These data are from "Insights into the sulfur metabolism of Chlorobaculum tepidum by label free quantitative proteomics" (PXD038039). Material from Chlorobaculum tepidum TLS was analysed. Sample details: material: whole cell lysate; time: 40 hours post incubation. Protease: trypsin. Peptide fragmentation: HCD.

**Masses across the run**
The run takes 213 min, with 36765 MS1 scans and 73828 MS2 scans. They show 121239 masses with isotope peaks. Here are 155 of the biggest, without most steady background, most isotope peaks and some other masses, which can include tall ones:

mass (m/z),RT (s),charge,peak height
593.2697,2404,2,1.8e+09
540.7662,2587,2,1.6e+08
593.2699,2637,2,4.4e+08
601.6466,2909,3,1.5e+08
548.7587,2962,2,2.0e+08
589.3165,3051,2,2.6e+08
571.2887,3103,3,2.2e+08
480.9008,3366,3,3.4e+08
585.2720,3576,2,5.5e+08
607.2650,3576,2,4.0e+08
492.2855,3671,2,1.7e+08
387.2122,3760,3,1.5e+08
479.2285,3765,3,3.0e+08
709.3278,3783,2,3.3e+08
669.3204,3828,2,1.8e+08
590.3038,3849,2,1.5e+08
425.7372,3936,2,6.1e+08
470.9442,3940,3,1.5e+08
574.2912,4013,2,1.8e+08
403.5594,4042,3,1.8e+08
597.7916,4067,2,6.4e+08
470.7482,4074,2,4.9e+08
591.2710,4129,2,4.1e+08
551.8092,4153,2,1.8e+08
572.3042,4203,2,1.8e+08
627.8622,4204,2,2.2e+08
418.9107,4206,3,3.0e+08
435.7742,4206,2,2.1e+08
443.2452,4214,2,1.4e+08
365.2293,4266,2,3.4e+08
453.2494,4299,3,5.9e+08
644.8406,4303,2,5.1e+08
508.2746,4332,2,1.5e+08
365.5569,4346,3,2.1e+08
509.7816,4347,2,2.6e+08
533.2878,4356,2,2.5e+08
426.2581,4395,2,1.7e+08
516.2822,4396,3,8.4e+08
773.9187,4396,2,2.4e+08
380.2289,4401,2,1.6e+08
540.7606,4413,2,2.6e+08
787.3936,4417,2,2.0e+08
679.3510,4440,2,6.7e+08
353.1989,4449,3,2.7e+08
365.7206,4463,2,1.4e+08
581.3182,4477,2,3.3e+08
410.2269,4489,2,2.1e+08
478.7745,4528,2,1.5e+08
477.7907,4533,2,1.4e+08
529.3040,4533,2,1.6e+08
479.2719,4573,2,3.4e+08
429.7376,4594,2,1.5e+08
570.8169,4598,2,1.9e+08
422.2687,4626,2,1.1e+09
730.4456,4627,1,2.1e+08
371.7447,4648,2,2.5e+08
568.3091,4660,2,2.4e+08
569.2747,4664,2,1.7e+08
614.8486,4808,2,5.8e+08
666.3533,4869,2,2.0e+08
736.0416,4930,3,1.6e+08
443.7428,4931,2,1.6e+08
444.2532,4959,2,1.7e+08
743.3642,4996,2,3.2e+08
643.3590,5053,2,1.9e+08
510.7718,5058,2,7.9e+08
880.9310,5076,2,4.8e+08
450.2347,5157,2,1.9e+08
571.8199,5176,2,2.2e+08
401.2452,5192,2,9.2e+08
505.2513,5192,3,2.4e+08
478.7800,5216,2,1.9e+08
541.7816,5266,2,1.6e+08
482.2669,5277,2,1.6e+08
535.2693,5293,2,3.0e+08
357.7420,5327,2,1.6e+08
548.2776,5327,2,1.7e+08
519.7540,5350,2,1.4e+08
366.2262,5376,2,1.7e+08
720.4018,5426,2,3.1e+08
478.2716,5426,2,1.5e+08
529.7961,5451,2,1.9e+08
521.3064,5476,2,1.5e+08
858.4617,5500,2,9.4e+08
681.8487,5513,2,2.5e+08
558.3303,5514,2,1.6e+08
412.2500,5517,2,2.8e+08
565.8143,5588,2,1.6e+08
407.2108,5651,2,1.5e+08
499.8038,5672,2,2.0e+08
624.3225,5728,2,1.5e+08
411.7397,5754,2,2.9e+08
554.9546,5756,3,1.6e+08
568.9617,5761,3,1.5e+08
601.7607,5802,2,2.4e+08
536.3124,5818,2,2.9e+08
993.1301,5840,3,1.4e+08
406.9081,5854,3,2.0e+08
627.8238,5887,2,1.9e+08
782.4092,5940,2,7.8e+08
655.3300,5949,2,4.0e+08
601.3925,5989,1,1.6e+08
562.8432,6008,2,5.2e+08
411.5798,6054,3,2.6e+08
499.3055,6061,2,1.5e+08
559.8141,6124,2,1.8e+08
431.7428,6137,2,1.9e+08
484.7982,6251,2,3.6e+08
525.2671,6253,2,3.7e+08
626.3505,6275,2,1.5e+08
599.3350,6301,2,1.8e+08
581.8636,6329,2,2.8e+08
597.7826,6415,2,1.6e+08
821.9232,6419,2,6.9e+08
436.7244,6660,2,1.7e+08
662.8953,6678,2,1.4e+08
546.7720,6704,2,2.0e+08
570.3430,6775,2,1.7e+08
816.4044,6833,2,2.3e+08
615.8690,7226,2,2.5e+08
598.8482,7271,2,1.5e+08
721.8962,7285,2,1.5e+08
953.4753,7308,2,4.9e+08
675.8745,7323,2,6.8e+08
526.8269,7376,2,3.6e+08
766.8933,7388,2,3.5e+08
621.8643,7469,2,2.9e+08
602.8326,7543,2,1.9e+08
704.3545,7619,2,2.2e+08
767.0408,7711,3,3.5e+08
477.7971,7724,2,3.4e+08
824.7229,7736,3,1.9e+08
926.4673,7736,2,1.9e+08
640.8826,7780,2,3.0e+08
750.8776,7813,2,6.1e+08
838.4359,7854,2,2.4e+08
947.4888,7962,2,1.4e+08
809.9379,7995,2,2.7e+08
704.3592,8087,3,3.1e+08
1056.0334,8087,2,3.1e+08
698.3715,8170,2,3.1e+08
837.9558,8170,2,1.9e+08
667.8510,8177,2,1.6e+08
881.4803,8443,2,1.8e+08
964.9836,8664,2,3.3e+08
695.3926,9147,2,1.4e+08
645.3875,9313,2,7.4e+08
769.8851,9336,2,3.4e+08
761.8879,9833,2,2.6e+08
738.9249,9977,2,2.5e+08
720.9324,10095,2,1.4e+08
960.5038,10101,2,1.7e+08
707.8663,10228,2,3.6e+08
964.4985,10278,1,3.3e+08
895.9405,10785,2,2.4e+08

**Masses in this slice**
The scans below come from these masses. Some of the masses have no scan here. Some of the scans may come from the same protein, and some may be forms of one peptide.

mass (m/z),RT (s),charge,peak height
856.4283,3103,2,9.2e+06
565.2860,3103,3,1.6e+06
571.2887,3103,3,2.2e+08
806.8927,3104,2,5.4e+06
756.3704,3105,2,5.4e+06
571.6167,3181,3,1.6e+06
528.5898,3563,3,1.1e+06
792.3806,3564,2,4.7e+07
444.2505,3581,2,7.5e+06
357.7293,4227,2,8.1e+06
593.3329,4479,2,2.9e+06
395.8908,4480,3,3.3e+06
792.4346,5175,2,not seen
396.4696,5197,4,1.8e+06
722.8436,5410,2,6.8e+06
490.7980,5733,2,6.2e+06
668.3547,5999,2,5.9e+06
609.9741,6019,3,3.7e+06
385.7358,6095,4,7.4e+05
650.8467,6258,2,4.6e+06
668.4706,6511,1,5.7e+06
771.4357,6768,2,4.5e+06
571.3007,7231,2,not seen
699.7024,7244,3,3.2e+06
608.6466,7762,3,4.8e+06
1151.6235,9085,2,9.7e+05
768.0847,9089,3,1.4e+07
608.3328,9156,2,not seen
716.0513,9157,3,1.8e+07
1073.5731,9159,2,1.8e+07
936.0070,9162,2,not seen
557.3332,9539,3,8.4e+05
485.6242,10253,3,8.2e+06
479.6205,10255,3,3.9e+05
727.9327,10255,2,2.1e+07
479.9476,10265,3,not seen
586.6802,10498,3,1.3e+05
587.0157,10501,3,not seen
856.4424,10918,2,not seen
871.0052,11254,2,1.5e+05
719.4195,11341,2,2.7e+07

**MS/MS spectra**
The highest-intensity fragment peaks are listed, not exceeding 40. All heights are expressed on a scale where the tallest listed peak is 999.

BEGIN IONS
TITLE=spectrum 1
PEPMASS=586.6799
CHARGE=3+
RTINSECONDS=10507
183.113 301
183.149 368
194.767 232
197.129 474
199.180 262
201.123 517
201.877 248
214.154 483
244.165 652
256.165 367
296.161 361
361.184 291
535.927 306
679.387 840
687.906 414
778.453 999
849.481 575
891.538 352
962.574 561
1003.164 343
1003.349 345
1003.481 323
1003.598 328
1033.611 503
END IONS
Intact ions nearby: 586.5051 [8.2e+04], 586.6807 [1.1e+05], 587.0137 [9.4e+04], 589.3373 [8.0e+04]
Fragment matches: 679.387: y6; 778.453: y7 +V; 891.538: y8 +L; 962.574: y9 +A; 1033.611: y10 +A; 687.906: y13++ +LDI; 296.161: b3-NH3; 849.481: b9-H2O; 214.154: a2; 256.165: int IAA
Possible sequences:
1. QIAALDIAALVAGTKFR (90%)

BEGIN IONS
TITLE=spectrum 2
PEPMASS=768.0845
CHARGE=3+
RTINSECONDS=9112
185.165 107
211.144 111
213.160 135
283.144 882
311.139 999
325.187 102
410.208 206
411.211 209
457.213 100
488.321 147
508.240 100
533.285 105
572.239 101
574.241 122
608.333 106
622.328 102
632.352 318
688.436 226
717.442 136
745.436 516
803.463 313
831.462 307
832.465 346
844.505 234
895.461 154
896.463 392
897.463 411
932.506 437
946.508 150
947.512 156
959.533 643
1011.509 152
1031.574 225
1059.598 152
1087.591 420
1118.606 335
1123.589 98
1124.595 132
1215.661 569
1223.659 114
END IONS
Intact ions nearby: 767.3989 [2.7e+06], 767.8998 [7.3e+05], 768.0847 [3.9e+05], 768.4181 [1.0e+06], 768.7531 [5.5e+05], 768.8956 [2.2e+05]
Fragment matches: 488.321: y4; 688.436: y6 +TV; 803.463: y7 +D; 932.506: y8 +E; 1031.574: y9 +V; 1118.606: y10 +S; 1215.661: y11 +P; 608.333: y11++; 533.285: b4; 632.352: b5 +V; 745.436: b6 +I; 844.505: b7 +V; 959.533: b8 +D; 1087.591: b9 +Q; 717.442: a6; 1059.598: a9; 185.165: int VI-CO; 213.160: int VI
Possible sequences:
1. RFQTVIVDQPSVEDTVSILR (99%)

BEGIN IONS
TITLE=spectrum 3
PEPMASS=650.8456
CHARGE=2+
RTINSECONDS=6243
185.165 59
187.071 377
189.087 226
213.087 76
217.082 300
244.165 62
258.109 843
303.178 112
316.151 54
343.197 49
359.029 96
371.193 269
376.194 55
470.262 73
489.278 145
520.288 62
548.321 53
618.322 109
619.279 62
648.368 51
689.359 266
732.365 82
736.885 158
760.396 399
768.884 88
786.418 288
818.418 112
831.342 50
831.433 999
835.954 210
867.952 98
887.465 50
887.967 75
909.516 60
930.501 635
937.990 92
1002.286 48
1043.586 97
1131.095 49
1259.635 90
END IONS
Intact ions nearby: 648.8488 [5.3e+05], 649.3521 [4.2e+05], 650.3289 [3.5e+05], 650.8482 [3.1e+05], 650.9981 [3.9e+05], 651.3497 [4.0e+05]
Fragment matches: 376.194: y3 +SNR; 489.278: y4 +L; 618.322: y5 +E; 689.359: y6 +A; 760.396: y7 +A; 831.433: y8 +A; 930.501: y9 +V; 1043.586: y10 +L; 187.071: b2 +DA; 258.109: b3 +A; 371.193: b4 +L; 470.262: b5 +V; 343.197: a4
Possible sequences:
1. DAALVAAAELSNR (99%)
Looks chimeric with: SEVVGRPLAYM[Oxidation]LSNDGAR (3+, m/z 651.00): 217.082: b2; 303.178: y3; 316.151: b3; 619.279: y6; 732.365: y7; 909.516: b9

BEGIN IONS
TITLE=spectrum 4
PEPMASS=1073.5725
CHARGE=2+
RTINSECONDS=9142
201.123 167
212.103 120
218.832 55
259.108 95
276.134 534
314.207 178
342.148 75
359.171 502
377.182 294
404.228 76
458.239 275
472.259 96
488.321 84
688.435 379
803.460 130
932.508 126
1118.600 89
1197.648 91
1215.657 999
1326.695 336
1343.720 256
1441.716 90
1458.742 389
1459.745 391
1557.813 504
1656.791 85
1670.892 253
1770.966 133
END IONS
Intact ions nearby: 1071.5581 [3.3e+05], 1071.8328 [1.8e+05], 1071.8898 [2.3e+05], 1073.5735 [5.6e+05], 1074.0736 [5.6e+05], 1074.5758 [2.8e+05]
Relative to scan 2, the neutral mass is about 156.10 Da lighter. Recurring here: scan 2's y4, y6, y7, y8, y10 and y11. Moved by the same mass: scan 2's b4 to 377.182 (b3 here).
Fragment matches: 488.321: y4; 688.435: y6 +TV; 803.460: y7 +D; 932.508: y8 +E; 1118.600: y10 +SV; 1215.657: y11 +P; 1343.720: y12 +Q; 1458.742: y13 +D; 1557.813: y14 +V; 1670.892: y15 +I; 276.134: b2 +FQ; 377.182: b3 +T; 1197.648: y11-H2O; 1326.695: y12-NH3; 1441.716: y13-NH3; 259.108: b2-NH3; 359.171: b3-H2O; 458.239: b4-H2O; 201.123: int TV; 314.207: int TVI; 1459.745: y13 13C
Possible sequences:
1. FQTVIVDQPSVEDTVSILR (99%)

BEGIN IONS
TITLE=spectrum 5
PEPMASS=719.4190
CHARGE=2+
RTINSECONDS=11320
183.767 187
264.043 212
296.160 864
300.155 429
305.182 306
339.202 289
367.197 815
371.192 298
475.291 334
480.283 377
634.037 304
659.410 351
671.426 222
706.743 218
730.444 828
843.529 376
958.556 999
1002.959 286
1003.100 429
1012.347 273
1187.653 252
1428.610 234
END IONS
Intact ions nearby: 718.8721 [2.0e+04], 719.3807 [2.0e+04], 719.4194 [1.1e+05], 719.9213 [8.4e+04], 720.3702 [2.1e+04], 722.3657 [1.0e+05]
Fragment matches: 305.182: y3 +GTK; 475.291: y5 +VA; 659.410: y7 +AL; 730.444: y8 +A; 843.529: y9 +I; 958.556: y10 +D; 296.160: b3 +[Gln->pyro-Glu]-QIA; 367.197: b4 +A; 480.283: b5 +L; 339.202: a4; 300.155: int ALD; 371.192: int AALD
Possible sequences:
1. [Gln->pyro-Glu]-QIAALDIAALVAGTK (99%)

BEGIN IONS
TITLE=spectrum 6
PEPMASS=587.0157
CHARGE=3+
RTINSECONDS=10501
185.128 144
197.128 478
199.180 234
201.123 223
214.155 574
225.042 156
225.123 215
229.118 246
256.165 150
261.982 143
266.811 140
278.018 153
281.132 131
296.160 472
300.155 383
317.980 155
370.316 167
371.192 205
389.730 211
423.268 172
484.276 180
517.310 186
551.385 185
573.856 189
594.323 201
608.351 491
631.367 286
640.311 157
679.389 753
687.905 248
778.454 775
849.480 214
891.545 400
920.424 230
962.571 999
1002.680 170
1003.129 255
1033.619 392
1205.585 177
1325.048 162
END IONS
Fragment matches: 608.351: y5; 679.389: y6 +A; 778.454: y7 +V; 389.730: y7++; 891.545: y8 +L; 962.571: y9 +A; 1033.619: y10 +A; 517.310: y10++; 573.856: y11++ +I; 631.367: y12++ +D; 687.905: y13++ +L; 225.123: b2-NH3; 296.160: b3-NH3; 594.323: b6-H2O; 849.480: b9-H2O; 214.155: a2; 185.128: int IA; 201.123: int LD-CO; 229.118: int LD; 256.165: int IAA; 300.155: int ALD; 371.192: int AALD
Possible sequences:
1. QIAALDIAALVAGTKFR selected as M+1 (99%)

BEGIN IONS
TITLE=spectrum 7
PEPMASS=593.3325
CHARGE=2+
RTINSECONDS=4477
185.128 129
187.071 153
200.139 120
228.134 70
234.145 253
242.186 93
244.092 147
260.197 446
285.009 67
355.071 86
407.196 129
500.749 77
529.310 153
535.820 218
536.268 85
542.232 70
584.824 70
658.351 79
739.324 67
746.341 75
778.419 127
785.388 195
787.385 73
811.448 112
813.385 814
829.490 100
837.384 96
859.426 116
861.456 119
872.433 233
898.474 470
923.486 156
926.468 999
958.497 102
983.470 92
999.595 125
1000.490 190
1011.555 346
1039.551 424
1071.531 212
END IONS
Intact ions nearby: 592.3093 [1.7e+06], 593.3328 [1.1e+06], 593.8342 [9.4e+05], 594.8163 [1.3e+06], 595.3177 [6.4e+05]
Fragment matches: 260.197: y2 +LK; 829.490: y7; 999.595: y9 +GI; 535.820: y10++ +A; 187.071: b2 +DA; 244.092: b3 +G; 813.385: b8; 407.196: b8++; 926.468: b9 +I; 1039.551: b10 +L; 242.186: y2-H2O; 785.388: a8; 898.474: a9; 1011.555: a10; 584.824: parent-NH3++; 185.128: int AI
Possible sequences:
1. DAGIDRNAILK (99%)

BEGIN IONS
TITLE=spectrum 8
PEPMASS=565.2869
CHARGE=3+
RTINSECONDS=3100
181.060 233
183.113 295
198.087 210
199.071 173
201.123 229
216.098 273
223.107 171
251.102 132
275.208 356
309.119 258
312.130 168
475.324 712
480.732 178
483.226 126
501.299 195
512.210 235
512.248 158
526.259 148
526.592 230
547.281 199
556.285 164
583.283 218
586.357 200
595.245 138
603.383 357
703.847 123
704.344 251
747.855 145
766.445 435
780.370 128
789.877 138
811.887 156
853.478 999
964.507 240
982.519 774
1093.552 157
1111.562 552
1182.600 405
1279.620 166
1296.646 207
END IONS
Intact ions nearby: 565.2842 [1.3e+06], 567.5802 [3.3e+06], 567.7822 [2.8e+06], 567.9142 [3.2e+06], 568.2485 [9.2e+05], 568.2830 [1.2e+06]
Fragment matches: 275.208: y2 +KK; 475.324: y4 +SL; 603.383: y5 +Q; 766.445: y6 +Y; 853.478: y7 +S; 982.519: y8 +E; 1111.562: y9 +E; 556.285: y9++; 1182.600: y10 +A; 1296.646: y11 +N; 201.123: b2 +VT; 512.248: b5 +S[Dehydrated]QN; 583.283: b6 +A; 586.357: y5-NH3; 964.507: y8-H2O; 1093.552: y9-H2O; 547.281: y9-H2O++; 1279.620: y11-NH3; 703.847: y12-H2O++; 704.344: y12-NH3++; 183.113: b2-H2O; 198.087: int S[Dehydrated]Q; 216.098: int QS; 223.107: int SY-CO; 251.102: int SY; 312.130: int S[Dehydrated]QN
Possible sequences:
1. VTS[Dehydrated]QNAEESYQSLKK (45%)
2. VT[Dehydrated]SQNAEESYQSLKK (25%)

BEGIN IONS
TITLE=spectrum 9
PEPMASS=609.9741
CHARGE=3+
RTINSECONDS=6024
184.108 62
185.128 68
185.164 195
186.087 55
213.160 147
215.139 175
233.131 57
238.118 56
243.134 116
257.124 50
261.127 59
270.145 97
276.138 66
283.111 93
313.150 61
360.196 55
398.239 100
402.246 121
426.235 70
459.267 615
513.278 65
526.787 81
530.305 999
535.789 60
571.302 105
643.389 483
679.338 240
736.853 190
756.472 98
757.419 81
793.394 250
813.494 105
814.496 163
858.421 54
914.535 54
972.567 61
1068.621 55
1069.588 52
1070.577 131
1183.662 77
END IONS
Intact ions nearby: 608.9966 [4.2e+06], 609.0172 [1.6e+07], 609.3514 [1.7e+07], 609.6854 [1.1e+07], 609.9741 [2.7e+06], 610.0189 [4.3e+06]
Fragment matches: 402.246: y3 +INR; 571.302: y9++; 679.338: y11++ +SE; 736.853: y12++ +D; 793.394: y13++ +I; 243.134: b2 +LE; 215.139: a2
Possible sequences:
1. LEIDSEPEELDRINR (90%)
Looks chimeric with: VLM[Oxidation]KPATPGTGLIAGGAVR (3+, m/z 609.02): 213.160: b2; 360.196: b3; 459.267: y5; 530.305: y6; 643.389: y7; 756.472: y8; 813.494: y9; 1068.621: y12

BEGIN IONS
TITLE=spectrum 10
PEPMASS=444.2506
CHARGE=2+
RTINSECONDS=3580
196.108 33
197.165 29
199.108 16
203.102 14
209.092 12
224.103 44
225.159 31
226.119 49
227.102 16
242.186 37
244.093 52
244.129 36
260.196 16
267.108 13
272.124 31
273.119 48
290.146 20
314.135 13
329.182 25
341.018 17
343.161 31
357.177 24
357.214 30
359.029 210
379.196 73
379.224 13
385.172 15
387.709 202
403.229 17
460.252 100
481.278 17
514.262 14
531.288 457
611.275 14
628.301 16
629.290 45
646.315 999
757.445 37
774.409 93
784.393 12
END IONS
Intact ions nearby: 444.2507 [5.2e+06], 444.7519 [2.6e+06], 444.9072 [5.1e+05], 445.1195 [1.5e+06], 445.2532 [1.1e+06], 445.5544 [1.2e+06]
Fragment matches: 290.146: y2 +DR; 403.229: y3 +I; 460.252: y4 +G; 531.288: y5 +A; 646.315: y6 +D; 774.409: y7 +K; 387.709: y7++; 242.186: b2 +LK; 357.214: b3 +D; 273.119: y2-NH3; 514.262: y5-NH3; 628.301: y6-H2O; 629.290: y6-NH3; 379.196: y7-NH3++; 225.159: b2-NH3; 244.093: int DAG; 244.129: int KD; 357.177: int DAGI
Possible sequences:
1. LKDAGIDR (99%)

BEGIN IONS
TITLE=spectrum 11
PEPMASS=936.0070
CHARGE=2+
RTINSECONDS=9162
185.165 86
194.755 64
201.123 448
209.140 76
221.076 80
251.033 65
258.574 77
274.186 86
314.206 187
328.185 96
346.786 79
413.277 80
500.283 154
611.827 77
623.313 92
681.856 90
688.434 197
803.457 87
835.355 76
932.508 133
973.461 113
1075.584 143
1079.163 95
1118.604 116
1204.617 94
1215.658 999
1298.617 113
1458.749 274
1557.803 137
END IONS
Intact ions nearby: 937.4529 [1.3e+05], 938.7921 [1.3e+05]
Compared with scan 4, this peptide measures about 275.13 Da lighter. Shared peaks include that scan's y6, y7, y8, y10, y11, y13 and y14.
Fragment matches: 688.434: y6; 803.457: y7 +D; 932.508: y8 +E; 1118.604: y10 +SV; 1215.658: y11 +P; 1458.749: y13 +DQ; 1557.803: y14 +V; 201.123: b2 +TV; 314.206: b3 +I; 413.277: b4 +V; 328.185: int IVD
Possible sequences:
1. TVIVDQPSVEDTVSILR (99%)

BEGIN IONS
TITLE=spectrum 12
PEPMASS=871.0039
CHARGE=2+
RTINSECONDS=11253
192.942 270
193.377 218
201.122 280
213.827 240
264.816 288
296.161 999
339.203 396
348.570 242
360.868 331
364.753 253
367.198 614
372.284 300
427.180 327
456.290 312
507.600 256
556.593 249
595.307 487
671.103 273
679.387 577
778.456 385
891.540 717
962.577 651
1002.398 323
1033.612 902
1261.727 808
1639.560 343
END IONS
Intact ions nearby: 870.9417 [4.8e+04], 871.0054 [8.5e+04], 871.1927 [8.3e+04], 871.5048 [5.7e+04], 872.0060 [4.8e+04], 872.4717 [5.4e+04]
Against scan 1, the neutral mass is about 17.02 Da lighter. Recurring here: scan 1's y6, y7, y8, y9 and y10.
Fragment matches: 679.387: y6; 778.456: y7 +V; 891.540: y8 +L; 962.577: y9 +A; 1033.612: y10 +A; 1261.727: y12 +DI; 296.161: b3 +[Gln->pyro-Glu]-QIA; 367.198: b4 +A; 595.307: b6 +LD; 339.203: a4
Possible sequences:
1. [Gln->pyro-Glu]-QIAALDIAALVAGTKFR (99%)

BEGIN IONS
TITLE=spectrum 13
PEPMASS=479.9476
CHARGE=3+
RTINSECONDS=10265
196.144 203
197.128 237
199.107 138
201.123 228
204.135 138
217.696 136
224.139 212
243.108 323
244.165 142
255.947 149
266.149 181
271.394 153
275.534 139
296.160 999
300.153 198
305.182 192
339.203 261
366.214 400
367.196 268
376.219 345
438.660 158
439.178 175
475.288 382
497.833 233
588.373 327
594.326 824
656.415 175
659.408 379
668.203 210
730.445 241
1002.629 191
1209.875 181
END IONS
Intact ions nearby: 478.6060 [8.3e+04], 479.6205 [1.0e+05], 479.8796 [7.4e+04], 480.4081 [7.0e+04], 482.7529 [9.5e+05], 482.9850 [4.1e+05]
Same neutral mass as scan 5, in a different charge state, but 18 min earlier. Recurring here: scan 5's b3, b4, y3, y5, y7 and y8.
Fragment matches: 305.182: y3 +GTK; 376.219: y4 +A; 475.288: y5 +V; 588.373: y6 +L; 659.408: y7 +A; 730.445: y8 +A; 296.160: b3 +[Gln->pyro-Glu]-QIA; 367.196: b4 +A; 197.128: a2; 339.203: a4; 300.153: int ALD
Possible sequences:
1. [Gln->pyro-Glu]-QIAALDIAALVAGTK (99%)

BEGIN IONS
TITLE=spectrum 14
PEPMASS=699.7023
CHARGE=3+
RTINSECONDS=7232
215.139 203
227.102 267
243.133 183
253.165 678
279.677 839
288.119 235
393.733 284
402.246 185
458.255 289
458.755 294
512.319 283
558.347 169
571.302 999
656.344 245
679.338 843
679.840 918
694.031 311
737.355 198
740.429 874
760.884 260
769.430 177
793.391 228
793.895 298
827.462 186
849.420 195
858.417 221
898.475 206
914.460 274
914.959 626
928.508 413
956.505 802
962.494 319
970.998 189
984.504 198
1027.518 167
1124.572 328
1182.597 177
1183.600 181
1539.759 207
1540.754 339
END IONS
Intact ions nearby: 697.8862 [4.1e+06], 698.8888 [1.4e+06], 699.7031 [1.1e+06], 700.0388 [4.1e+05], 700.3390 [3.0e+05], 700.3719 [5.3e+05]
Relative to scan 9, this peptide measures about 269.18 Da heavier. The peaks in common include that scan's y3, y9++, y11++ and y13++. Shifted by that mass: that scan's b2 to 512.319 (b4 here).
Fragment matches: 402.246: y3 +INR; 558.347: y4 +R; 279.677: y4++; 393.733: y6++ +LD; 458.255: y7++ +E; 571.302: y9++ +PE; 679.338: y11++ +SE; 793.391: y13++ +ID; 914.460: y15++ +LE; 512.319: b4; 740.429: b6 +ID; 827.462: b7 +S; 956.505: b8 +E; 1182.597: b10 +PE; 1539.759: b13 +ELD; 656.344: y5-NH3; 769.430: y6-NH3; 898.475: y7-NH3; 1027.518: y8-NH3; 1124.572: y9-NH3; 253.165: b2-NH3; 928.508: a8; 694.031: parent-NH3+++; 215.139: int LE-CO; 227.102: int EP; 243.133: int LE; 458.755: y7++ 13C; 679.840: y11++ 13C; 793.895: y13++ 13C; 1183.600: b10 13C; 1540.754: b13 13C
Possible sequences:
1. LRLEIDSEPEELDRINR (99%)

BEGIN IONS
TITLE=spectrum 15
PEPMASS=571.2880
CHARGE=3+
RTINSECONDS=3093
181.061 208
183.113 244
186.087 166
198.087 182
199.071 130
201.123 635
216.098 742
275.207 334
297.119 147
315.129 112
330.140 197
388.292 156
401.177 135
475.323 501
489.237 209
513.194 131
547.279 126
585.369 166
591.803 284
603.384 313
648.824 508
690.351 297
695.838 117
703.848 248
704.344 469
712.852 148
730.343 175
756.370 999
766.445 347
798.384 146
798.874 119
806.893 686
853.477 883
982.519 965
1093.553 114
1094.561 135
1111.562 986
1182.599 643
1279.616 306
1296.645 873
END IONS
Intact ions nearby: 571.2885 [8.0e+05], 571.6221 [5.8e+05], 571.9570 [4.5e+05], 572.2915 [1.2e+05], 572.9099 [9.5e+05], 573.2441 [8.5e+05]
Fragment matches: 275.207: y2 +KK; 388.292: y3 +L; 475.323: y4 +S; 603.384: y5 +Q; 766.445: y6 +Y; 853.477: y7 +S; 982.519: y8 +E; 1111.562: y9 +E; 1182.599: y10 +A; 591.803: y10++; 1296.645: y11 +N; 648.824: y11++; 712.852: y12++ +Q; 756.370: y13++ +S; 806.893: y14++ +T; 201.123: b2 +VT; 585.369: y5-H2O; 1093.553: y9-H2O; 547.279: y9-H2O++; 1279.616: y11-NH3; 703.848: y12-H2O++; 704.344: y12-NH3++; 798.384: y14-NH3++; 183.113: b2-H2O; 186.087: int NA; 198.087: int SQ-H2O; 216.098: int SQ; 297.119: int NAE-H2O; 315.129: int NAE; 330.140: int SQN; 401.177: int SQNA; 1094.561: y9-H2O 13C
Possible sequences:
1. VTSQNAEESYQSLKK (99%)

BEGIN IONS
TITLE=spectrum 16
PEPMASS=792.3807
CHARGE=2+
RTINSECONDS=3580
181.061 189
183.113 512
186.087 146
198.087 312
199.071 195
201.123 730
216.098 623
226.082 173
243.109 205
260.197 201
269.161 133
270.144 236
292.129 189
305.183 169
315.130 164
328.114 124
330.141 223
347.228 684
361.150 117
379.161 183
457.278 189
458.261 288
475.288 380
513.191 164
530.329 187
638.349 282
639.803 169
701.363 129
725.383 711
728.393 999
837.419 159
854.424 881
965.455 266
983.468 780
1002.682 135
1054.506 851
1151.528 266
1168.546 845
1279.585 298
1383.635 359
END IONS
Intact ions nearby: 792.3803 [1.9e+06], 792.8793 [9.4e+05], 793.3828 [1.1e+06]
Relative to scan 15, the neutral mass is about 128.10 Da lighter. Recurring here: that scan's b2. Moved by the same mass: scan 15's y3 to 260.197 (y2 here), y4 to 347.228 (y3 here), y5 to 475.288 (y4 here), y6 to 638.349 (y5 here), y7 to 725.383 (y6 here).
Fragment matches: 260.197: y2 +LK; 347.228: y3 +S; 475.288: y4 +Q; 638.349: y5 +Y; 725.383: y6 +S; 854.424: y7 +E; 983.468: y8 +E; 1054.506: y9 +A; 1168.546: y10 +N; 1383.635: y12 +SQ; 201.123: b2 +VT; 457.278: y4-H2O; 458.261: y4-NH3; 965.455: y8-H2O; 1151.528: y10-NH3; 1279.585: y11-NH3; 639.803: y11-H2O++; 183.113: b2-H2O; 270.144: b3-H2O; 186.087: int NA; 198.087: int SQ-H2O; 216.098: int SQ; 243.109: int QN; 292.129: int YQ; 315.130: int NAE; 330.141: int SQN; 361.150: int SYQ-H2O; 379.161: int SYQ
Possible sequences:
1. VTSQNAEESYQSLK (99%)

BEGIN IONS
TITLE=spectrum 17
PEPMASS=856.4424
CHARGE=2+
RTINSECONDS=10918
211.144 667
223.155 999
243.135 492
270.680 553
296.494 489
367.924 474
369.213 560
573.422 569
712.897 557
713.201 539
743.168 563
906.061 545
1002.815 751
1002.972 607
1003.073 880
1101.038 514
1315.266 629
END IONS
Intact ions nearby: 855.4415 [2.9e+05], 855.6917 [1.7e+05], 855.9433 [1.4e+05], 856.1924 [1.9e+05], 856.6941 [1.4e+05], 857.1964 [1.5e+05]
Fragment matches: none made
Possible sequences: no confident match

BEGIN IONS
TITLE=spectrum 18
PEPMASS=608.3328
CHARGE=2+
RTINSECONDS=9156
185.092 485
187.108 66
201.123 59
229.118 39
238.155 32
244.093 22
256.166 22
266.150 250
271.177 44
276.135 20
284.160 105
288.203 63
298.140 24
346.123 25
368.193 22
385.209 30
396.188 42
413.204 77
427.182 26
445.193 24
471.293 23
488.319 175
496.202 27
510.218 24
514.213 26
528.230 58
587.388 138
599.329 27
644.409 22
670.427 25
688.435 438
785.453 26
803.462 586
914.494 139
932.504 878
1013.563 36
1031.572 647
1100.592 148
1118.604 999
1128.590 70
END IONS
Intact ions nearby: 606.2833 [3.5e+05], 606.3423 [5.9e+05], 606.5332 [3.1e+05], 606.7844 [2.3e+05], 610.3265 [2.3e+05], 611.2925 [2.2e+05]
Relative to scan 11, the neutral mass is about 655.35 Da lighter. Recurring here: that scan's y6, y7, y8 and y10.
Fragment matches: 288.203: y2 +LR; 488.319: y4 +SI; 587.388: y5 +V; 688.435: y6 +T; 803.462: y7 +D; 932.504: y8 +E; 1031.572: y9 +V; 1118.604: y10 +S; 185.092: b2 +PS; 284.160: b3 +V; 413.204: b4 +E; 528.230: b5 +D; 271.177: y2-NH3; 471.293: y4-NH3; 670.427: y6-H2O; 785.453: y7-H2O; 914.494: y8-H2O; 1013.563: y9-H2O; 1100.592: y10-H2O; 266.150: b3-H2O; 510.218: b5-H2O; 256.166: a3; 385.209: a4; 599.329: parent-H2O++; 187.108: int SV; 201.123: int TV; 229.118: int VE; 346.123: int EDT; 445.193: int VEDT
Possible sequences:
1. PSVEDTVSILR (99%)

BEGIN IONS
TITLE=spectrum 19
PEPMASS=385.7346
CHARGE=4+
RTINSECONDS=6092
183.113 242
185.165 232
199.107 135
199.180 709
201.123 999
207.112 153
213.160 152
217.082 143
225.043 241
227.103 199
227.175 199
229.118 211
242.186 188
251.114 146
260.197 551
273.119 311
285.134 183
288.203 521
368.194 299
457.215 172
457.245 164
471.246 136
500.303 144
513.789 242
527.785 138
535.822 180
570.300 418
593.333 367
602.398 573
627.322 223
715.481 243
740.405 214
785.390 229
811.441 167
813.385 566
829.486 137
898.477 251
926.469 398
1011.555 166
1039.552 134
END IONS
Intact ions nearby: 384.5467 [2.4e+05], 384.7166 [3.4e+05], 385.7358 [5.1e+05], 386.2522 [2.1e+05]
Relative to scan 7, the neutral mass is about 354.26 Da heavier. The peaks in common include that scan's y2, y7 and y10++.
Fragment matches: 260.197: y2 +LK; 829.486: y7; 500.303: y9++ +GI; 535.822: y10++ +A; 593.333: y11++ +D; 227.175: b2 +LL; 242.186: y2-H2O; 199.180: a2; 457.215: int DRNA
Possible sequences:
1. LLKDAGIDRNAILK (90%)

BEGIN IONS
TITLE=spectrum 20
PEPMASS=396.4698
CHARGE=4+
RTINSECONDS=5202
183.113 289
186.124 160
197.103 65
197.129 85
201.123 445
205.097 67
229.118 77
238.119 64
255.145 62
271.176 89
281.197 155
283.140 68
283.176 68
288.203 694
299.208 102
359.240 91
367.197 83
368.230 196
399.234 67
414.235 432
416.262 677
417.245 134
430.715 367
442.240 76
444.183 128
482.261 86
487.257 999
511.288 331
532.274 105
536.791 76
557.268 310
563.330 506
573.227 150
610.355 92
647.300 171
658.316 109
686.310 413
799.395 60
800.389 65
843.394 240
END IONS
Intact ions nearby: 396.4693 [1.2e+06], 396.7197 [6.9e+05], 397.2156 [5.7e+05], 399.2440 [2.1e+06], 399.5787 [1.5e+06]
Fragment matches: 288.203: y2 +IR; 417.245: y3 +E; 532.274: y4 +D; 647.300: y5 +D; 430.715: y7++ +GR; 487.257: y8++ +I; 536.791: y9++ +V; 186.124: b2 +GK; 299.208: b3 +L; 414.235: b4 +D; 511.288: b5 +P; 610.355: b6 +V; 271.176: y2-NH3; 399.234: y3-H2O; 843.394: y7-NH3; 281.197: b3-H2O; 197.129: int PV; 201.123: int LD-CO; 229.118: int LD; 442.240: int IGRD; 444.183: int GRDD
Possible sequences:
1. GKLDPVIGRDDEIR (99%)

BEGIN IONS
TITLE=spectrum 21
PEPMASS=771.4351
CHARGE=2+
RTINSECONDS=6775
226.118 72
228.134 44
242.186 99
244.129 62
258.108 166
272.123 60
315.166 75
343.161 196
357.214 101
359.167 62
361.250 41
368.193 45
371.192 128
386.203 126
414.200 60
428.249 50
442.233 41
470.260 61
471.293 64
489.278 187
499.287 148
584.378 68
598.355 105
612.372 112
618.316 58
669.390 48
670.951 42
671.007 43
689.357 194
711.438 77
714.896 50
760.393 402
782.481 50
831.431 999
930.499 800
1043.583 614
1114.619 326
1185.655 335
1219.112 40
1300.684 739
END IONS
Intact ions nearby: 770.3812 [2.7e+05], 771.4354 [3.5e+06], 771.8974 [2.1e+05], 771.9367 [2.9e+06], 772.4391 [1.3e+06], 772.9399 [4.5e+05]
Compared with scan 3, this peptide measures about 241.18 Da heavier. The peaks in common include that scan's y4, y5, y6, y7, y8, y9 and y10. Moved by the same mass: scan 3's b2 to 428.249 (b4 here), b3 to 499.287 (b5 here), b4 to 612.372 (b6 here), b5 to 711.438 (b7 here).
Fragment matches: 489.278: y4; 618.316: y5 +E; 689.357: y6 +A; 760.393: y7 +A; 831.431: y8 +A; 930.499: y9 +V; 1043.583: y10 +L; 1114.619: y11 +A; 1185.655: y12 +A; 1300.684: y13 +D; 714.896: y14++ +K; 242.186: b2 +IK; 357.214: b3 +D; 428.249: b4 +A; 499.287: b5 +A; 612.372: b6 +L; 711.438: b7 +V; 782.481: b8 +A; 359.167: y3-NH3; 471.293: a5; 584.378: a6; 244.129: int KD; 258.108: int DAA; 272.123: int AAE; 315.166: int KDA; 343.161: int AAAE; 371.192: int DAAL; 386.203: int KDAA
Possible sequences:
1. IKDAALVAAAELSNR (99%)

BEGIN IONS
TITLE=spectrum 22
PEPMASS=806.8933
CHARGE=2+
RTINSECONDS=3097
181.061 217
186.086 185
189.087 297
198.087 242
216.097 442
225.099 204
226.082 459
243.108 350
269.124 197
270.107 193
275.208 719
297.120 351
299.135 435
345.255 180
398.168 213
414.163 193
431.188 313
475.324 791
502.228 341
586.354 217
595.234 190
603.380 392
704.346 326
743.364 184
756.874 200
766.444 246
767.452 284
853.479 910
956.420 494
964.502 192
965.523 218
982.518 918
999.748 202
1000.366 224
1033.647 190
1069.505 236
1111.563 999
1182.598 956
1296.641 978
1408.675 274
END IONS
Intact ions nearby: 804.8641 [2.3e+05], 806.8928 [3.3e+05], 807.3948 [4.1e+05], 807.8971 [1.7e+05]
Against scan 15, this peptide measures about 99.07 Da lighter. The two peak together, so the shorter may have broken off the longer in the ion source. Recurring here: that scan's y4, y5, y6, y7, y8, y9, y10 and y11.
Fragment matches: 275.208: y2 +KK; 475.324: y4 +SL; 603.380: y5 +Q; 766.444: y6 +Y; 853.479: y7 +S; 982.518: y8 +E; 1111.563: y9 +E; 1182.598: y10 +A; 1296.641: y11 +N; 189.087: b2 +TS; 431.188: b4 +QN; 502.228: b5 +A; 586.354: y5-NH3; 964.502: y8-H2O; 704.346: y12-NH3++; 299.135: b3-H2O; 414.163: b4-NH3; 186.086: int NA; 198.087: int SQ-H2O; 216.097: int SQ; 243.108: int QN
Possible sequences:
1. TSQNAEESYQSLKK (99%)

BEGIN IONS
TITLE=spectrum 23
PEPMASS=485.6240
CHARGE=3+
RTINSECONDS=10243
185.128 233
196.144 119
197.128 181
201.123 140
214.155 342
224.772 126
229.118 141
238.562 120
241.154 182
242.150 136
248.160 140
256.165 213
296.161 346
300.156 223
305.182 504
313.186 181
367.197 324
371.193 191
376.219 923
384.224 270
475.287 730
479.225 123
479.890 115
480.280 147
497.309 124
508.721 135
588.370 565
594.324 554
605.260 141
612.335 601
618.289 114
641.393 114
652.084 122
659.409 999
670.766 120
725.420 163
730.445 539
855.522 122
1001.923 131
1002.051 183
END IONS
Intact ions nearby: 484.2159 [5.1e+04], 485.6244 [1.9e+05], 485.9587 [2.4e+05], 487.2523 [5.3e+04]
Relative to scan 5, the neutral mass is about 17.03 Da heavier. Recurring here: scan 5's y3, y5, y7 and y8. Moved by the same mass: that scan's b3 to 313.186, b4 to 384.224, b5 to 497.309.
Fragment matches: 248.160: y2 +TK; 305.182: y3 +G; 376.219: y4 +A; 475.287: y5 +V; 588.370: y6 +L; 659.409: y7 +A; 730.445: y8 +A; 242.150: b2 +QI; 313.186: b3 +A; 384.224: b4 +A; 497.309: b5 +L; 612.335: b6 +D; 725.420: b7 +I; 641.393: y7-H2O; 296.161: b3-NH3; 367.197: b4-NH3; 480.280: b5-NH3; 594.324: b6-H2O; 214.155: a2; 185.128: int IA; 201.123: int LD-CO; 229.118: int LD; 256.165: int IAA; 300.156: int ALD; 371.193: int AALD
Possible sequences:
1. QIAALDIAALVAGTK (99%)

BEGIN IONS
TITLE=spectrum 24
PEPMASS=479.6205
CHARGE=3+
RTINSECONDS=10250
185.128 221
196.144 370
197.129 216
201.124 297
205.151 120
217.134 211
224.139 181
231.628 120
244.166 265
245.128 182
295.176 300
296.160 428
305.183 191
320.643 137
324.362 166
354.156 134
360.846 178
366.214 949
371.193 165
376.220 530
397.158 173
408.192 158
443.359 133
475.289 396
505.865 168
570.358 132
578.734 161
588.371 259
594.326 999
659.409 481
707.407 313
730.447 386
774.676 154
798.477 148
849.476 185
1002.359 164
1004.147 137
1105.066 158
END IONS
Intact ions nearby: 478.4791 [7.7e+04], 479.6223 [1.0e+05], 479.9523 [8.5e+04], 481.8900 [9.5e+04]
Relative to scan 23, this peptide measures about 18.01 Da lighter. The peaks in common include scan 23's y3, y4, y5, y6, y7 and y8. Shifted by that mass: that scan's b6 to 594.326, b7 to 707.407.
Fragment matches: 305.183: y3 +GTK; 376.220: y4 +A; 475.289: y5 +V; 588.371: y6 +L; 659.409: y7 +A; 730.447: y8 +A; 594.326: b6; 707.407: b7 +I; 849.476: b9 +AA; 570.358: y6-H2O; 224.139: b2-H2O; 295.176: b3-H2O; 296.160: b3-NH3; 366.214: b4-H2O; 185.128: int IA
Possible sequences:
1. QIAALD[Dehydrated]IAALVAGTK (85%)

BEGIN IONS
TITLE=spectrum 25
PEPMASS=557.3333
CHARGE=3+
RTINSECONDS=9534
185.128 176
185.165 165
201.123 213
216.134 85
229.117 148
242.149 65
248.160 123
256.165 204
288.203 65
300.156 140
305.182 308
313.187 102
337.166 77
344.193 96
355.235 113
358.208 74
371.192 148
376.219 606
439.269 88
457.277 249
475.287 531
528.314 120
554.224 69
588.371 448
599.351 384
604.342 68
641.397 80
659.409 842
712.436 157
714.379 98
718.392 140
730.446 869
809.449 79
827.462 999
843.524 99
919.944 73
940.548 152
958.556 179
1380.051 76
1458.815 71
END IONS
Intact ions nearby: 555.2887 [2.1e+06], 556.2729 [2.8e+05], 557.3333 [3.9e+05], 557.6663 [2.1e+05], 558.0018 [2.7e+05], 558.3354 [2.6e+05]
Relative to scan 23, the neutral mass is about 215.13 Da heavier. Shared peaks include scan 23's y2, y3, y4, y5, y6, y7 and y8. Shifted by that mass: scan 23's b2 to 457.277 (b4 here), b3 to 528.314 (b5 here), b4 to 599.351 (b6 here), b5 to 712.436 (b7 here), b6 to 827.462 (b8 here).
Fragment matches: 248.160: y2 +TK; 305.182: y3 +G; 376.219: y4 +A; 475.287: y5 +V; 588.371: y6 +L; 659.409: y7 +A; 730.446: y8 +A; 843.524: y9 +I; 958.556: y10 +D; 216.134: b2 +SK; 344.193: b3 +Q; 457.277: b4 +I; 528.314: b5 +A; 599.351: b6 +A; 712.436: b7 +L; 827.462: b8 +D; 940.548: b9 +I; 358.208: y4-H2O; 641.397: y7-H2O; 439.269: b4-H2O; 809.449: b8-H2O; 185.128: int IA; 201.123: int LD-CO; 229.117: int LD; 242.149: int QI; 256.165: int IAA; 300.156: int ALD; 313.187: int QIA; 355.235: int AALV; 371.192: int AALD
Possible sequences:
1. SKQIAALDIAALVAGTK (99%)

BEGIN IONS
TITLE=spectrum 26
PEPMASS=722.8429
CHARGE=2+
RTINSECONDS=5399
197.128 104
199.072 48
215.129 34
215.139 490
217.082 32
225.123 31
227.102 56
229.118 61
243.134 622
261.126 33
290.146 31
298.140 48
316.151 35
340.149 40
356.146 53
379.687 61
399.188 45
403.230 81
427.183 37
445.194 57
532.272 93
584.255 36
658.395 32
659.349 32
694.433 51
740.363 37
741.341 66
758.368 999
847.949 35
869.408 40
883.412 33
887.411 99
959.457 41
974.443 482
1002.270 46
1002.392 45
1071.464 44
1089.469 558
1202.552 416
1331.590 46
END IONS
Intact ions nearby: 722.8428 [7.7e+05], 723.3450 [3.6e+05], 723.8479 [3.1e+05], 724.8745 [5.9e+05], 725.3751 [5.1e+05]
Fragment matches: 290.146: y2 +DR; 403.230: y3 +L; 532.272: y4 +E; 758.368: y6 +PE; 379.687: y6++; 887.411: y7 +E; 974.443: y8 +S; 1089.469: y9 +D; 1202.552: y10 +I; 1331.590: y11 +E; 243.134: b2 +LE; 740.363: y6-H2O; 741.341: y6-NH3; 1071.464: y9-H2O; 225.123: b2-H2O; 215.139: a2; 199.072: int SE-H2O; 217.082: int SE; 227.102: int EP; 229.118: int ID; 298.140: int IDS-H2O; 316.151: int IDS; 356.146: int EPE; 445.194: int EIDS; 584.255: int PEELD
Possible sequences:
1. LEIDSEPEELDR (99%)

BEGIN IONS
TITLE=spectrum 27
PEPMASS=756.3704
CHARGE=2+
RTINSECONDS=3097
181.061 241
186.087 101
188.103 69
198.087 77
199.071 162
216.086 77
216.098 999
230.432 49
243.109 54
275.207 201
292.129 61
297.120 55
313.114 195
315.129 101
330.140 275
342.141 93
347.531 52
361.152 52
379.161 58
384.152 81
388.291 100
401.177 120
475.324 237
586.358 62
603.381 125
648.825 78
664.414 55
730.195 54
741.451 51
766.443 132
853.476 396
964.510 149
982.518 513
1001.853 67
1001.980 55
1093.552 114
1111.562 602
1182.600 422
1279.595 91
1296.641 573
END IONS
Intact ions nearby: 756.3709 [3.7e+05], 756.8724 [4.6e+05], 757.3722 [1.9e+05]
Relative to scan 22, this peptide measures about 101.05 Da lighter. The two peak together, so the shorter may have broken off the longer in the ion source. The peaks in common include scan 22's y4, y5, y6, y7, y8, y9, y10 and y11. Shifted by that mass: that scan's b4 to 330.140 (b3 here), b5 to 401.177 (b4 here).
Fragment matches: 275.207: y2 +KK; 388.291: y3 +L; 475.324: y4 +S; 603.381: y5 +Q; 766.443: y6 +Y; 853.476: y7 +S; 982.518: y8 +E; 1111.562: y9 +E; 1182.600: y10 +A; 1296.641: y11 +N; 648.825: y11++; 216.098: b2 +SQ; 330.140: b3 +N; 401.177: b4 +A; 586.358: y5-NH3; 964.510: y8-H2O; 1093.552: y9-H2O; 198.087: b2-H2O; 199.071: b2-NH3; 313.114: b3-NH3; 384.152: b4-NH3; 188.103: a2; 186.087: int NA; 243.109: int QN; 292.129: int YQ; 297.120: int NAE-H2O; 315.129: int NAE; 361.152: int SYQ-H2O; 379.161: int SYQ
Possible sequences:
1. SQNAEESYQSLKK (99%)

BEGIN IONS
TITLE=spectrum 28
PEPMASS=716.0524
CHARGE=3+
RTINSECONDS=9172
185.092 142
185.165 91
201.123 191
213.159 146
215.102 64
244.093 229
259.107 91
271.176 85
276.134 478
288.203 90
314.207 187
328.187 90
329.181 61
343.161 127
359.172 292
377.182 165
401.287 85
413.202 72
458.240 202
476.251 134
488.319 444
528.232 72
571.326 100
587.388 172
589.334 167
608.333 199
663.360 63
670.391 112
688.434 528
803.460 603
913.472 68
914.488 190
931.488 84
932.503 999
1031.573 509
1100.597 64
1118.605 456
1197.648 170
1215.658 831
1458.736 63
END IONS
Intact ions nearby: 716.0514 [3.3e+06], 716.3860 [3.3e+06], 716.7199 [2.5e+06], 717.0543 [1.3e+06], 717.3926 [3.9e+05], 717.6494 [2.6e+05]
The same neutral mass as scan 4, at another charge. The peaks in common include that scan's b2, b3, y4, y6, y7, y8, y10 and y11.
Fragment matches: 288.203: y2 +LR; 401.287: y3 +I; 488.319: y4 +S; 587.388: y5 +V; 688.434: y6 +T; 803.460: y7 +D; 932.503: y8 +E; 1031.573: y9 +V; 1118.605: y10 +S; 1215.658: y11 +P; 608.333: y11++; 276.134: b2 +FQ; 377.182: b3 +T; 476.251: b4 +V; 589.334: b5 +I; 931.488: b8 +VDQ; 271.176: y2-NH3; 914.488: y8-H2O; 1100.597: y10-H2O; 1197.648: y11-H2O; 663.360: y12-H2O++; 259.107: b2-NH3; 359.172: b3-H2O; 458.240: b4-H2O; 571.326: b5-H2O; 670.391: b6-H2O; 913.472: b8-H2O; 185.092: int PS; 185.165: int VI-CO; 201.123: int TV; 213.159: int VI; 215.102: int VD; 244.093: int DQ; 314.207: int TVI; 328.187: int IVD; 329.181: int QTV; 343.161: int VDQ; 413.202: int PSVE; 528.232: int PSVED
Possible sequences:
1. FQTVIVDQPSVEDTVSILR (99%)

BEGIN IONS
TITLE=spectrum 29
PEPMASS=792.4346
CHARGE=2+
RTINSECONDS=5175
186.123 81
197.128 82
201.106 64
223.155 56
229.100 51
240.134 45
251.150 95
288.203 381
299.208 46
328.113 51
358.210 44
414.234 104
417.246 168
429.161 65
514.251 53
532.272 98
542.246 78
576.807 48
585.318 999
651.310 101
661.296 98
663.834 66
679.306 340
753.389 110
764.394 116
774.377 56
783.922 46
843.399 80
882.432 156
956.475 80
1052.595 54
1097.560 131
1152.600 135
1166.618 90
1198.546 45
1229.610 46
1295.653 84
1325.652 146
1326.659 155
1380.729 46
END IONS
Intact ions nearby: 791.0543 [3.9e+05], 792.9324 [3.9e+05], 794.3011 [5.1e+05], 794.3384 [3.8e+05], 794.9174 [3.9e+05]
Fragment matches: 288.203: y2 +IR; 417.246: y3 +E; 532.272: y4 +D; 585.318: y10++; 186.123: b2 +GK; 299.208: b3 +L; 414.234: b4 +D; 1166.618: b11; 1295.653: b12 +E; 843.399: y7-NH3; 956.475: y8-NH3; 1152.600: y10-NH3; 576.807: y10-NH3++; 197.128: int PV
Possible sequences:
1. GKLDPVIGRDDEIR selected as M+1 (90%)

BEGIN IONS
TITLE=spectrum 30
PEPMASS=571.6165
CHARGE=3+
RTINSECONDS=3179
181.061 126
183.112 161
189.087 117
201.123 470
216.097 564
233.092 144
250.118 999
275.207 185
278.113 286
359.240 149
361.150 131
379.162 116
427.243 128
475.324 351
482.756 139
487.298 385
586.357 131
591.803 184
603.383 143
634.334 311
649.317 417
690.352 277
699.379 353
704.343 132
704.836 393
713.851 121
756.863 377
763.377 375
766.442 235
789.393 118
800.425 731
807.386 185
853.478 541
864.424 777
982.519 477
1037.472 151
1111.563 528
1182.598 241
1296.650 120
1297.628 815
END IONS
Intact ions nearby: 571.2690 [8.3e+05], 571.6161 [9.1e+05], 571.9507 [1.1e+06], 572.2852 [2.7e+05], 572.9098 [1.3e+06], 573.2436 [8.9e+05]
Relative to scan 15, the neutral mass is about 0.99 Da heavier. The peaks in common include that scan's y4, y5, y6, y7, y8, y9, y10 and y10++. Shifted by that mass, divided by the ion's charge: that scan's y11 to 1297.628, y11++ to 649.317, y13++ to 756.863, y14++ to 807.386.
Fragment matches: 275.207: y2 +KK; 475.324: y4 +SL; 603.383: y5 +Q; 766.442: y6 +Y; 853.478: y7 +S; 427.243: y7++; 982.519: y8 +E; 1111.563: y9 +E; 1182.598: y10 +A; 591.803: y10++; 1297.628: y11 +N[Deamidated]; 649.317: y11++; 756.863: y13++ +SQ; 807.386: y14++ +T; 201.123: b2 +VT; 586.357: y5-NH3; 482.756: y8-H2O++; 704.343: y12-H2O++; 704.836: y12-NH3++; 183.112: b2-H2O; 189.087: int TS; 216.097: int SQ; 361.150: int SYQ-H2O; 379.162: int SYQ
Possible sequences:
1. VTSQN[Deamidated]AEESYQSLKK (99%)

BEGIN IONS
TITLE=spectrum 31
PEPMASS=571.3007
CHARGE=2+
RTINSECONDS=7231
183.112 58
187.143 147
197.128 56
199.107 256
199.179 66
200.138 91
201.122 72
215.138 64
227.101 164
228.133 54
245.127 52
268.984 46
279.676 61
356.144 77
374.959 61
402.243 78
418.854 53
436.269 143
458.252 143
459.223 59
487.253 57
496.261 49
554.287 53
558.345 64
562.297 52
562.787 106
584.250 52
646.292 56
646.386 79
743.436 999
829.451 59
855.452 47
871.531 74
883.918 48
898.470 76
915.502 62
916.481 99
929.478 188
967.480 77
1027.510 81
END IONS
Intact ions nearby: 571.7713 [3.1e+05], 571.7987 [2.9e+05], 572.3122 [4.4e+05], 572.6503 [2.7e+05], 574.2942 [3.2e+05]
Against scan 14, the neutral mass is about 955.50 Da lighter. Recurring here: scan 14's y3, y4, y4++ and y7++. Moved by the same mass: that scan's b10 to 227.101 (b2 here), b13 to 584.250 (b5 here).
Fragment matches: 402.243: y3 +INR; 558.345: y4 +R; 279.676: y4++; 915.502: y7 +ELD; 458.252: y7++; 227.101: b2 +PE; 356.144: b3 +E; 584.250: b5 +LD; 967.480: b8 +RIN; 898.470: y7-NH3; 1027.510: y8-NH3; 199.107: a2; 562.297: parent-H2O++; 562.787: parent-NH3++
Possible sequences:
1. PEELDRINR (99%)

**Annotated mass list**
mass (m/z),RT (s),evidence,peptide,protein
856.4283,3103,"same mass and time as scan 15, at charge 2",VTSQNAEESYQSLKK,clpB2
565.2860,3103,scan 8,VTS[Dehydrated]QNAEESYQSLKK (only a guess),"clpB2, if the peptide is right"
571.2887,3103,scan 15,VTSQNAEESYQSLKK,clpB2
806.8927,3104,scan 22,TSQNAEESYQSLKK,clpB2
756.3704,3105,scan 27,SQNAEESYQSLKK,clpB2
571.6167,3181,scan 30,VTSQN[Deamidated]AEESYQSLKK,clpB2
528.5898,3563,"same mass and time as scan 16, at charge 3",VTSQNAEESYQSLK,clpB2
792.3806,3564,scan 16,VTSQNAEESYQSLK,clpB2
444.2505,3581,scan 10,LKDAGIDR,clpB2
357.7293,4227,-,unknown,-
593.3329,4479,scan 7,DAGIDRNAILK,clpB2
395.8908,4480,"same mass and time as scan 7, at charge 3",DAGIDRNAILK,clpB2
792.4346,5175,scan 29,GKLDPVIGRDDEIR selected as M+1,clpB2
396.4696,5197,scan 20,GKLDPVIGRDDEIR,clpB2
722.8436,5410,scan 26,LEIDSEPEELDR,clpB2
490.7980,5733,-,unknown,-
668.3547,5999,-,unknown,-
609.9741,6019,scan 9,LEIDSEPEELDRINR,clpB2
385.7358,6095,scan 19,LLKDAGIDRNAILK,clpB2
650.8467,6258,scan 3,DAALVAAAELSNR,clpB2
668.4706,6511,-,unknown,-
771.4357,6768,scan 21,IKDAALVAAAELSNR,clpB2
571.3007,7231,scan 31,PEELDRINR,clpB2
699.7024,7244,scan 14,LRLEIDSEPEELDRINR,clpB2
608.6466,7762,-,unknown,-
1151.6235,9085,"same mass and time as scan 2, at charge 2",RFQTVIVDQPSVEDTVSILR,clpB2
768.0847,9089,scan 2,RFQTVIVDQPSVEDTVSILR,clpB2
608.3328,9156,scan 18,PSVEDTVSILR,clpB2
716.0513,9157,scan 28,FQTVIVDQPSVEDTVSILR,clpB2
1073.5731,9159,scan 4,FQTVIVDQPSVEDTVSILR,clpB2
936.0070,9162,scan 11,TVIVDQPSVEDTVSILR,clpB2
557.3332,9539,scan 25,SKQIAALDIAALVAGTK,clpB2
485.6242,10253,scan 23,QIAALDIAALVAGTK,clpB2
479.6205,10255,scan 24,QIAALD[Dehydrated]IAALVAGTK,clpB2
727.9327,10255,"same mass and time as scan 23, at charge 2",QIAALDIAALVAGTK,clpB2
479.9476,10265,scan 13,[Gln->pyro-Glu]-QIAALDIAALVAGTK,clpB2
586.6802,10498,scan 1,QIAALDIAALVAGTKFR,clpB2
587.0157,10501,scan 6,QIAALDIAALVAGTKFR selected as M+1,clpB2
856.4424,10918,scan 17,unknown,-
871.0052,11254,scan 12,[Gln->pyro-Glu]-QIAALDIAALVAGTKFR,clpB2
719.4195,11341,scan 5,[Gln->pyro-Glu]-QIAALDIAALVAGTK,clpB2

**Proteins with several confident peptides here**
- Scans 1, 2, 3, 4, 5, 6, 7, 9, 10, 11, 12, 13, 14, 15, 16, 18, 19, 20, 21, 22, 23, 24, 25, 26, 27, 28, 29, 30 and 31: 21 peptides of Probable chaperone protein ClpB 2 (clpB2, Q8KA87). These scans cover residues 128-141, 152-166, 178-191, 237-255, 335-354, 368-382 and 404-420 of its 442 residues. Scan 8 may belong here too.